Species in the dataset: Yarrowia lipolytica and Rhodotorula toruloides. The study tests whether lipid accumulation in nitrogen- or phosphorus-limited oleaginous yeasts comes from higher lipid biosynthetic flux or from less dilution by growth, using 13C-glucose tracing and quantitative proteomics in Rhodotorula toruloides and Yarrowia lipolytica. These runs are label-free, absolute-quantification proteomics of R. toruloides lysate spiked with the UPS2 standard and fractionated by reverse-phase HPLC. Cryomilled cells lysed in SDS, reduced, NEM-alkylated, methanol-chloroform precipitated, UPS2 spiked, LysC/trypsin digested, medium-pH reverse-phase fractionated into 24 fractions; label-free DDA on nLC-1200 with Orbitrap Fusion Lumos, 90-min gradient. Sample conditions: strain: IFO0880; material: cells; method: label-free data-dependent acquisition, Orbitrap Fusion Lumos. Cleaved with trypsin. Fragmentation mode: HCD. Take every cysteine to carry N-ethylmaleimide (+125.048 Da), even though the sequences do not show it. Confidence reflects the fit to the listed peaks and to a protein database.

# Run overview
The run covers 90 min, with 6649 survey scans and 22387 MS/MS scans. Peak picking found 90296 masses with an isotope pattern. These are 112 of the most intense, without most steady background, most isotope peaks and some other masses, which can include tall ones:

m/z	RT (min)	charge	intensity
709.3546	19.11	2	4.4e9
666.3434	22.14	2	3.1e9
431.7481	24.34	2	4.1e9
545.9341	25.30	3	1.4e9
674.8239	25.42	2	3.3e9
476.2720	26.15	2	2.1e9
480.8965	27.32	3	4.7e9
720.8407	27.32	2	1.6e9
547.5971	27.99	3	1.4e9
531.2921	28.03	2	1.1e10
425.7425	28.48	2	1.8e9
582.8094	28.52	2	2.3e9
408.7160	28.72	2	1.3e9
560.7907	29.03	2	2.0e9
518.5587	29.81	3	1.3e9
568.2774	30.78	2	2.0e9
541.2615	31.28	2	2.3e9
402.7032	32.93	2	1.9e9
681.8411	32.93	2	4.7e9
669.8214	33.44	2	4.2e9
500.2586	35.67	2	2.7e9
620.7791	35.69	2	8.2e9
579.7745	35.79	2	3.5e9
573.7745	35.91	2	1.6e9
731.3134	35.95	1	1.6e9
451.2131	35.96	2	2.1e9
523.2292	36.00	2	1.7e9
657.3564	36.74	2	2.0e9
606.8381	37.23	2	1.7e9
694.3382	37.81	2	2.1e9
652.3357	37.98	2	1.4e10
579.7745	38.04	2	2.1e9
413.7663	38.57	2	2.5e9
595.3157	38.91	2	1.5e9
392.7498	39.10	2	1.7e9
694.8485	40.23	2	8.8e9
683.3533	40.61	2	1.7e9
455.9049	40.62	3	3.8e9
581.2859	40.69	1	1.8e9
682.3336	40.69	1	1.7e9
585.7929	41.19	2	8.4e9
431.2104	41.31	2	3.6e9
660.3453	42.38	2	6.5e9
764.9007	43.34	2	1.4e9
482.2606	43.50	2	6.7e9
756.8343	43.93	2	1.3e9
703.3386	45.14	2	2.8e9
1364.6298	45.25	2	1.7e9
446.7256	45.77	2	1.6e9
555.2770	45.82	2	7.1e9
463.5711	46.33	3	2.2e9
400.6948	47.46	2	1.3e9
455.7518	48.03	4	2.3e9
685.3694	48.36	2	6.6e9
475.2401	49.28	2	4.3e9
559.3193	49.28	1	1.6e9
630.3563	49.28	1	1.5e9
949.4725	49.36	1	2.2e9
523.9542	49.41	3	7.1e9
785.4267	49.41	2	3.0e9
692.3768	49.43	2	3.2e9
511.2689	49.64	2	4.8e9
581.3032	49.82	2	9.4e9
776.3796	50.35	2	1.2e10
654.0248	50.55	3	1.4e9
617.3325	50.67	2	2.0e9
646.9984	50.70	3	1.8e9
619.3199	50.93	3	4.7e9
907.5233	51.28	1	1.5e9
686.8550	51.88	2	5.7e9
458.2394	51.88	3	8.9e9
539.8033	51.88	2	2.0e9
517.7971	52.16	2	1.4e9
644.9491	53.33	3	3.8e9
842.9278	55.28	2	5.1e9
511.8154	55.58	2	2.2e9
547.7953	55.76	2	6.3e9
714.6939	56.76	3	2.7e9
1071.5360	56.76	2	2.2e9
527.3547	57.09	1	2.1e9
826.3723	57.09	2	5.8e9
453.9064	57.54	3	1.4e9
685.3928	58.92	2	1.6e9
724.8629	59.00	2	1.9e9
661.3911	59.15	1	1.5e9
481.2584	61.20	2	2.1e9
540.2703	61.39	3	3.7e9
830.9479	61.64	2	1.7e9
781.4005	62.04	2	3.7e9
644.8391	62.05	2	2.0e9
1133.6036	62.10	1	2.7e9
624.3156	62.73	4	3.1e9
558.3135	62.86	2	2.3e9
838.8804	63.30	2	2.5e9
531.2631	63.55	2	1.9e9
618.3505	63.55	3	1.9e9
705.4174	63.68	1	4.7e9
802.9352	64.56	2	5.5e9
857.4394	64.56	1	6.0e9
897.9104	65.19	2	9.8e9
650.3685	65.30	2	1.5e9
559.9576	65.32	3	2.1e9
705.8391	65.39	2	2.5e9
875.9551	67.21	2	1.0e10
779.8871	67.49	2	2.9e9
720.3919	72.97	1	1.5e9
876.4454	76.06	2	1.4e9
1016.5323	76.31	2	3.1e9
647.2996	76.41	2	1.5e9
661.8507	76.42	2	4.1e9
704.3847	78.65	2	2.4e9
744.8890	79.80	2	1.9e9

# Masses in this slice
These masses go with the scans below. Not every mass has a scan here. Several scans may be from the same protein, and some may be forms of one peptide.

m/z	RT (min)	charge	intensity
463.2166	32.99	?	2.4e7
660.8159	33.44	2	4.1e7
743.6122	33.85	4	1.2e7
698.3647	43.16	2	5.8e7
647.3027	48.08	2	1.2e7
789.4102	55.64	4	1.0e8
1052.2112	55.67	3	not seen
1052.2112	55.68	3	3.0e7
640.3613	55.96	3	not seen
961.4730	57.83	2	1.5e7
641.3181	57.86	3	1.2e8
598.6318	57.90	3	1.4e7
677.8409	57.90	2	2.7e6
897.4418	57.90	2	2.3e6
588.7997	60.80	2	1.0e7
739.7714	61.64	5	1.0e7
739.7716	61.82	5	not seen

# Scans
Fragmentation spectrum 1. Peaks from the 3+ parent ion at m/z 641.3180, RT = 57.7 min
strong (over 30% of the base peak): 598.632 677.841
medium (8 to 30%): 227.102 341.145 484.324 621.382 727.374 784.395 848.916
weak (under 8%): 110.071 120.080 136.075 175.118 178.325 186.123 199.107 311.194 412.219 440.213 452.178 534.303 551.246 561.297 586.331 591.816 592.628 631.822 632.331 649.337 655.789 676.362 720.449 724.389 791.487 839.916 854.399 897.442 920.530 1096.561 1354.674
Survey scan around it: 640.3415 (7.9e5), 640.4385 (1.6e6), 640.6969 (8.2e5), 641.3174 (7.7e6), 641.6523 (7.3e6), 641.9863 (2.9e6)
Sequences that fit:
1. GAPENVGDDFEAVHPVIR, probability 0.99
What each peak is:
- imm(H), 110.071
- imm(F), 120.080
- y1, 175.118
- internal-PE-CO, 199.107
- internal-PE, 227.102
- y5 2+, 311.194
- internal-PEN, 341.145
- internal-PENV, 440.213
- b5-NH3, 452.178
- y4, 484.324
- y9 2+, 534.303
- b6-NH3, 551.246
- y10 2+, 591.816
- y16 3+, 598.632
- y5, 621.382
- y12 2+, 677.841
- y6, 720.449
- y13 2+, 727.374
- y14 2+, 784.395
- y7, 791.487
- y15-H2O 2+, 839.916
- y15 2+, 848.916
- y16 2+, 897.442
- y8, 920.530
- y12, 1354.674

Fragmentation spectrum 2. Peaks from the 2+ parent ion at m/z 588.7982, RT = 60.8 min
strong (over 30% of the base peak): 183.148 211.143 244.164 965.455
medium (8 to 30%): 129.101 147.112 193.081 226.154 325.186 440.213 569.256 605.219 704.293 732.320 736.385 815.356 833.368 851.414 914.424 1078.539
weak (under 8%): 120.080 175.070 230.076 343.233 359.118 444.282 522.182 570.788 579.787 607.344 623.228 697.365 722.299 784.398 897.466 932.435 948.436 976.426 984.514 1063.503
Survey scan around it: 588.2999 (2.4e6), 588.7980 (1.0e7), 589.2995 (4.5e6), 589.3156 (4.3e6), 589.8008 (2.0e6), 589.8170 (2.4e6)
Sequences that fit:
1. IGFEHISLSSS, probability 0.90
What each peak is:
- imm(F), 120.080
- y2-H2O, 175.070
- y2, 193.081
- precursor-H2O 2+, 579.787
- b6, 697.365
- b7, 784.398
- b9, 984.514
- y10, 1063.503

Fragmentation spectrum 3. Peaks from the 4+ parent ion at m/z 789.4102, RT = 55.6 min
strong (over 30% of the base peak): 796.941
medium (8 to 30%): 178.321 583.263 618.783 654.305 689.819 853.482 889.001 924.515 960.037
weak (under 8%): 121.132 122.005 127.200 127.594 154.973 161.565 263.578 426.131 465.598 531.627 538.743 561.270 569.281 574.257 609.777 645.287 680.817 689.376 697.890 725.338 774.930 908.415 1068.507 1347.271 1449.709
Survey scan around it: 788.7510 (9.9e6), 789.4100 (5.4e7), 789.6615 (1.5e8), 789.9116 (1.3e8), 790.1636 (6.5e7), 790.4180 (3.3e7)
Sequences that fit:
1. AEGAPSHAQSASAAAAALPTPPLTRPSSPSLSR, probability 0.60
What each peak is:
- y13 3+, 465.598
- y15 3+, 531.627
- b12-H2O 2+, 538.743
- b13-H2O 2+, 574.257
- b13 2+, 583.263
- b14-H2O 2+, 609.777
- b14 2+, 618.783
- b15 2+, 654.305
- b16-H2O 2+, 680.817
- y13-NH3 2+, 689.376
- b16 2+, 689.819
- y13 2+, 697.890
- b17 2+, 725.338
- y15 2+, 796.941
- y16 2+, 853.482
- y17 2+, 889.001
- y18 2+, 924.515
- y19 2+, 960.037

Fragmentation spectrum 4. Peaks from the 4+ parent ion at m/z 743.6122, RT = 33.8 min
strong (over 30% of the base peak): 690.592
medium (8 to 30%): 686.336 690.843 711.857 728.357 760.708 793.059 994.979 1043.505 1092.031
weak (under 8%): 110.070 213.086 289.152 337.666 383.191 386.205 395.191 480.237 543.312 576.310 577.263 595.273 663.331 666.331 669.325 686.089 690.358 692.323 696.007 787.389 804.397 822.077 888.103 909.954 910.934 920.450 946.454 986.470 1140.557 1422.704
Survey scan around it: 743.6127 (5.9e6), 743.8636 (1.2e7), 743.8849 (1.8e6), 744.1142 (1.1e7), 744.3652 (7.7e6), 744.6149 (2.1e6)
Sequences that fit:
1. PDPPTSPPPPPASSSHPPISSHNNSTVNR, probability 0.99
What each peak is:
- imm(H), 110.070
- b2, 213.086
- internal-PPTS, 383.191
- y5, 576.310
- b6-H2O, 577.263
- b6, 595.273
- y12 2+, 663.331
- y26 4+, 666.331
- y6, 690.358
- y27 4+, 690.592
- y27 4+ isotope, 690.843
- b7, 692.323
- y20 3+, 696.007
- y13 2+, 711.857
- y21 3+, 728.357
- y22 3+, 760.708
- y23 3+, 793.059
- y7, 804.397
- y24 3+, 822.077
- y26 3+, 888.103
- y17 2+, 910.934
- y27 3+, 920.450
- y18 2+, 946.454
- y19-NH3 2+, 986.470
- y19 2+, 994.979
- y20 2+, 1043.505
- y21 2+, 1092.031
- y22 2+, 1140.557
- y13, 1422.704

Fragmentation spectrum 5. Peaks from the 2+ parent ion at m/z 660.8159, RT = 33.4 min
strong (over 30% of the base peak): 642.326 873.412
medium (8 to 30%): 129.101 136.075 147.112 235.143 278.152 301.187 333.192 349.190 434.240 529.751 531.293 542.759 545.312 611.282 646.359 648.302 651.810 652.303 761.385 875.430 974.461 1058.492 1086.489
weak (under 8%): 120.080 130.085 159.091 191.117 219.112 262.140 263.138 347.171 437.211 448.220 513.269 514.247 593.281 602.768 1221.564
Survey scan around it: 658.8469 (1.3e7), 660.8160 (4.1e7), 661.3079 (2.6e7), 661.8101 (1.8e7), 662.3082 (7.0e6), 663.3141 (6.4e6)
Sequences that fit: unknown

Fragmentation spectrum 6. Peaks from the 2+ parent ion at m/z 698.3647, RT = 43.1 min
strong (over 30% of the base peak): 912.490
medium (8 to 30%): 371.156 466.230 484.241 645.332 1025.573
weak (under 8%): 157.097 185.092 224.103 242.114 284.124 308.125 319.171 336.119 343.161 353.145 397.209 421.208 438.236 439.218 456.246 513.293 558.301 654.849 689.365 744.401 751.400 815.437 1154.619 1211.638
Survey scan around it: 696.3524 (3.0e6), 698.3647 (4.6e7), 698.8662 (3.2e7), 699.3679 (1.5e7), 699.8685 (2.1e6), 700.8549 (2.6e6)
Sequences that fit:
1. SPGELPAVSPAASGR, probability 0.99
What each peak is:
- a2, 157.097
- b2, 185.092
- b3-H2O, 224.103
- b3, 242.114
- internal-PGE, 284.124
- y3, 319.171
- a4, 343.161
- b4-H2O, 353.145
- b4, 371.156
- internal-PGEL, 397.209
- a5, 456.246
- b5-H2O, 466.230
- b5, 484.241
- y11 2+, 513.293
- y6, 558.301
- y7, 645.332
- y14 2+, 654.849
- precursor-H2O 2+, 689.365
- y8, 744.401
- b8, 751.400
- y9, 815.437
- y10, 912.490
- y11, 1025.573
- y12, 1154.619
- y13, 1211.638

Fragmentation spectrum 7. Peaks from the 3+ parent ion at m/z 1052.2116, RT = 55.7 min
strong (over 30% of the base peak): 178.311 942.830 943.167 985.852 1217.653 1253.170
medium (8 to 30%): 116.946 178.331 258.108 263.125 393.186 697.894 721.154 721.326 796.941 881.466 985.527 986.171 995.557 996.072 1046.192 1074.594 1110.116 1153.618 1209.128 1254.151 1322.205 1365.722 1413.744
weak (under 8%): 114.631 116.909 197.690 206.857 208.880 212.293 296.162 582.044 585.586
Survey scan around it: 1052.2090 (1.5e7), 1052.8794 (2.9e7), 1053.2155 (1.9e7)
Sequences that fit:
1. AEGAPSHAQSASAAAAALPTPPLTRPSSPSLSR, probability 0.90
What each peak is:
- b3, 258.108
- internal-PTP, 296.162
- internal-APSH, 393.186
- y13 2+, 697.894
- b8, 721.326
- y15 2+, 796.941
- y20 2+, 995.557
- y22 2+, 1074.594
- y23 2+, 1110.116
- y24 2+, 1153.618
- y25 2+, 1217.653
- y26 2+, 1253.170
- y29 2+, 1413.744

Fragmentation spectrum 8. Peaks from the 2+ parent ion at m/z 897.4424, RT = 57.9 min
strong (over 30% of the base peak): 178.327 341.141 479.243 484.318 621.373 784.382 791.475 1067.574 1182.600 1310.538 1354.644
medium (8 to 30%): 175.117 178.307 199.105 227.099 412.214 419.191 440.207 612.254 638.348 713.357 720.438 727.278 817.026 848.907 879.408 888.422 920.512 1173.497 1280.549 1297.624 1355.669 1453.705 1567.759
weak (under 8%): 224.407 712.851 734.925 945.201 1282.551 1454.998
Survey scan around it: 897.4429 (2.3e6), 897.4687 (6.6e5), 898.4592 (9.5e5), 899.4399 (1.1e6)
Compared with scan 1, the neutral mass is about 128.06 Da lighter. Shared peaks include that scan's y4, y5, y6, y7, y8, y12, y14 2+ and y15 2+.
Sequences that fit:
1. PENVGDDFEAVHPVIR, probability 0.99
What each peak is:
- y1, 175.117
- a2, 199.105
- b2, 227.099
- b3, 341.141
- a4, 412.214
- b4, 440.207
- y4, 484.318
- b6, 612.254
- y5, 621.373
- y6, 720.438
- b7, 727.278
- y14 2+, 784.382
- y7, 791.475
- y15 2+, 848.907
- precursor-H2O 2+, 888.422
- y8, 920.512
- y9, 1067.574
- b11, 1173.497
- y10, 1182.600
- a12, 1282.551
- y11, 1297.624
- b12, 1310.538
- y12, 1354.644
- y13, 1453.705
- y14, 1567.759

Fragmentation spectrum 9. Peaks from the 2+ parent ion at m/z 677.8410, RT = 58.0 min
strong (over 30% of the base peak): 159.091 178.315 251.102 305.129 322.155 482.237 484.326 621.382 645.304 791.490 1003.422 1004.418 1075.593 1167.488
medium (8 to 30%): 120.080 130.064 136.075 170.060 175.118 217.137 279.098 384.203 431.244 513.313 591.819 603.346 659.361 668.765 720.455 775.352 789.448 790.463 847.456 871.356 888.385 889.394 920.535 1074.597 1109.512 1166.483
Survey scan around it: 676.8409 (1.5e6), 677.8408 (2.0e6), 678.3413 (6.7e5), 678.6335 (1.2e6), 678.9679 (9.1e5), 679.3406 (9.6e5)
Against scan 8, this peptide measures about 439.20 Da lighter. The two peak together, so the shorter may have broken off the longer in the ion source. The peaks in common include scan 8's y1, y4, y5, y6 and y7.
Sequences that fit:
1. GDDFEAVHPVIR, probability 0.99
What each peak is:
- imm(F), 120.080
- y1, 175.118
- y4, 484.326
- y10 2+, 591.819
- y5, 621.382
- y6, 720.455
- y7, 791.490
- b8, 871.356
- y8, 920.535

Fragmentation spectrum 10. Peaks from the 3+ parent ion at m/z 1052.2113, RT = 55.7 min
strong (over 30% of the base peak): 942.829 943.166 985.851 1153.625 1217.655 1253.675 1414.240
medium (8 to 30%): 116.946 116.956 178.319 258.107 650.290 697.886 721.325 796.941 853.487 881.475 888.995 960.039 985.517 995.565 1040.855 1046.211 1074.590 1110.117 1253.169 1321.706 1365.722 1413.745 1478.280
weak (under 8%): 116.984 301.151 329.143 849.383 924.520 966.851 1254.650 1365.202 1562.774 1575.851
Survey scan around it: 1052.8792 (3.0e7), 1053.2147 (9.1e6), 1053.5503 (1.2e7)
Same precursor as scan 7 and at about the same time. The peaks in common include that scan's y15 2+, y20 2+, y22 2+, y23 2+, y24 2+, y25 2+, y26 2+ and y29 2+.
Sequences that fit:
1. AEGAPSHAQSASAAAAALPTPPLTRPSSPSLSR, probability 0.99
What each peak is:
- b3, 258.107
- a4, 301.151
- b4, 329.143
- b7, 650.290
- y13 2+, 697.886
- b8, 721.325
- y15 2+, 796.941
- b9, 849.383
- y16 2+, 853.487
- y17 2+, 888.995
- y18 2+, 924.520
- y19 2+, 960.039
- y31 3+, 985.517
- y31 3+ isotope, 985.851
- y20 2+, 995.565
- precursor-H2O 3+, 1046.211
- y22 2+, 1074.590
- y23 2+, 1110.117
- y24 2+, 1153.625
- y25 2+, 1217.655
- y26 2+, 1253.169
- y26 2+ isotope, 1253.675
- y27 2+, 1321.706
- y28 2+, 1365.202
- y29 2+, 1413.745
- y29 2+ isotope, 1414.240
- b18, 1562.774
- y15-NH3, 1575.851

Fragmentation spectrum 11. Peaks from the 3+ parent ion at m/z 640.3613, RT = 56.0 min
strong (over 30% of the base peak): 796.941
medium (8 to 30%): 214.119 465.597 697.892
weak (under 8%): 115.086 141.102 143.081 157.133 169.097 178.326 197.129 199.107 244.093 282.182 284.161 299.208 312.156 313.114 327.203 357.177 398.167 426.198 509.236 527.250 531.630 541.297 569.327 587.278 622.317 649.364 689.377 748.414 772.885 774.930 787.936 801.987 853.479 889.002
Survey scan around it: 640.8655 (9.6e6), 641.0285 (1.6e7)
Relative to scan 10, this peptide measures about 1235.55 Da lighter. The peaks in common include scan 10's y13 2+, y15 2+, y16 2+ and y17 2+.
Sequences that fit:
1. AAALPTPPLTRPSSPSLSR, probability 0.90
What each peak is:
- a2, 115.086
- b2, 143.081
- internal-PT, 199.107
- b3, 214.119
- internal-ALP, 282.182
- a4, 299.208
- b4, 327.203
- y16 3+, 569.327
- y12 2+, 649.364
- y13-NH3 2+, 689.377
- y13 2+, 697.892
- y14 2+, 748.414
- y15-H2O 2+, 787.936
- y15 2+, 796.941
- y16 2+, 853.479
- y17 2+, 889.002

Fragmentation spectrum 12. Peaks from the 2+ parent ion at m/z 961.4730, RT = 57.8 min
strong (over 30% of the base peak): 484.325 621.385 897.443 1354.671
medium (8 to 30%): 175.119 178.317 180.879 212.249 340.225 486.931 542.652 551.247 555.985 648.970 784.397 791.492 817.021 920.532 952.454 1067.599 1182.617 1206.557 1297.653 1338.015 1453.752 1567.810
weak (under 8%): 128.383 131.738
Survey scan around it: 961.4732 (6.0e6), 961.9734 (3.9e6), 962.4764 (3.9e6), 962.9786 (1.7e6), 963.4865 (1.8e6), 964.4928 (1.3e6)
The same neutral mass as scan 1, at another charge and at about the same time. The peaks in common include scan 1's y1, y4, y5, y7, y8, y12, y14 2+ and y16 2+.
Sequences that fit:
1. GAPENVGDDFEAVHPVIR, probability 0.99
What each peak is:
- y1, 175.119
- y4, 484.325
- b6-NH3, 551.247
- y5, 621.385
- y14 2+, 784.397
- y7, 791.492
- y16 2+, 897.443
- y8, 920.532
- y9, 1067.599
- y10, 1182.617
- y11, 1297.653
- y12, 1354.671
- y13, 1453.752

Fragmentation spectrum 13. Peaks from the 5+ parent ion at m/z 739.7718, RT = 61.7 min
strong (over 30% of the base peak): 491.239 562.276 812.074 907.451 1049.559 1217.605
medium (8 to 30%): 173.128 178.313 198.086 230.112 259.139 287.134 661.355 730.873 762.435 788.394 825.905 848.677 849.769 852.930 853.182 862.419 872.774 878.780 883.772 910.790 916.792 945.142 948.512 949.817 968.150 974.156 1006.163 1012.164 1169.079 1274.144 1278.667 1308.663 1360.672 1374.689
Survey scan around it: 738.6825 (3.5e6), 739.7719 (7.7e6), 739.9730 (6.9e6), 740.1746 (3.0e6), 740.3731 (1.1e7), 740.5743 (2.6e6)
Sequences that fit:
1. ASGAPPDSSLHIHPTAELGENGRPTVGAISNVAGAMGR, probability 0.60
What each peak is:
- b3-H2O, 198.086
- a4, 259.139
- b4, 287.134
- y5, 491.239
- y6, 562.276
- y9, 862.419
- b27 3+, 883.772
- b28 3+, 907.451
- b29 3+, 945.142
- b30 3+, 974.156
- b31 3+, 1012.164
- b28 2+, 1360.672

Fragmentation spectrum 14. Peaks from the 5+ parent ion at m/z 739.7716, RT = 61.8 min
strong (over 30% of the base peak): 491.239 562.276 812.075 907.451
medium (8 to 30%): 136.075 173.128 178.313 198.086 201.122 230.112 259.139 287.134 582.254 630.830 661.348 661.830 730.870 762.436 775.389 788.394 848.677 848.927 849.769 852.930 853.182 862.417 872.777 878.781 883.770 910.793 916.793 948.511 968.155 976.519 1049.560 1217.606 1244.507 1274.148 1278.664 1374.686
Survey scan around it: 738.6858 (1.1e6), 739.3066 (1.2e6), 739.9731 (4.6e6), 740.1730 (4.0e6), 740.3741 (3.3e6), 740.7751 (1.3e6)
Sequences that fit:
1. ASGAPPDSSLHIHPTAELGENGRPTVGAISNVAGAMGR, probability 0.60
What each peak is:
- b3-H2O, 198.086
- a4, 259.139
- b4, 287.134
- y5, 491.239
- y6, 562.276
- y7, 661.348
- y8, 775.389
- y9, 862.417
- b27 3+, 883.770
- b28 3+, 907.451

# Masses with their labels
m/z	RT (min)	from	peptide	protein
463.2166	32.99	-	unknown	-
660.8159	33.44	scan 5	unknown	-
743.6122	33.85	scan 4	PDPPTSPPPPPASSSHPPISSHNNSTVNR	FGENESH: predicted gene_9.364 protein (A0A0K3CKD7)
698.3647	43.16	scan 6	SPGELPAVSPAASGR	FGENESH: predicted gene_9.364 protein (A0A0K3CKD7)
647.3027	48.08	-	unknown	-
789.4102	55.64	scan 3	AEGAPSHAQSASAAAAALPTPPLTRPSSPSLSR (uncertain)	Putative TfdA family taurine dioxygenase (A0A0K3CV70), if the peptide is right
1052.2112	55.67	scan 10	AEGAPSHAQSASAAAAALPTPPLTRPSSPSLSR	Putative TfdA family taurine dioxygenase (A0A0K3CV70)
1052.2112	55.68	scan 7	AEGAPSHAQSASAAAAALPTPPLTRPSSPSLSR	Putative TfdA family taurine dioxygenase (A0A0K3CV70)
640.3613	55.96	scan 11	AAALPTPPLTRPSSPSLSR	Putative TfdA family taurine dioxygenase (A0A0K3CV70)
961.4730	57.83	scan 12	GAPENVGDDFEAVHPVIR	Putative TfdA family taurine dioxygenase (A0A0K3CV70)
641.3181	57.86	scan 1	GAPENVGDDFEAVHPVIR	Putative TfdA family taurine dioxygenase (A0A0K3CV70)
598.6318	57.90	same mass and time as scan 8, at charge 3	PENVGDDFEAVHPVIR	Putative TfdA family taurine dioxygenase (A0A0K3CV70)
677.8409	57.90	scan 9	GDDFEAVHPVIR	Putative TfdA family taurine dioxygenase (A0A0K3CV70)
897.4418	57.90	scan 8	PENVGDDFEAVHPVIR	Putative TfdA family taurine dioxygenase (A0A0K3CV70)
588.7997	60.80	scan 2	IGFEHISLSSS	5-oxoprolinase (A0A0K3CGA1)
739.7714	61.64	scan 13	ASGAPPDSSLHIHPTAELGENGRPTVGAISNVAGAMGR (uncertain)	Putative TfdA family taurine dioxygenase (A0A0K3CV70), if the peptide is right
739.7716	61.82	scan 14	ASGAPPDSSLHIHPTAELGENGRPTVGAISNVAGAMGR (uncertain)	Putative TfdA family taurine dioxygenase (A0A0K3CV70), if the peptide is right

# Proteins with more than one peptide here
- Scans 1, 7, 8, 9, 10, 11 and 12: 5 peptides of Putative TfdA family taurine dioxygenase (FGENESH: predicted gene_16.78, A0A0K3CV70). These scans cover residues 24-56 and 274-291 of its 398 residues. Scans 3, 13 and 14 may belong here too.
- Scans 4 and 6: 2 peptides of FGENESH: predicted gene_9.364 protein (FGENESH: predicted gene_9.364, A0A0K3CKD7). These scans cover residues 2-30 and 167-181 of its 1174 residues.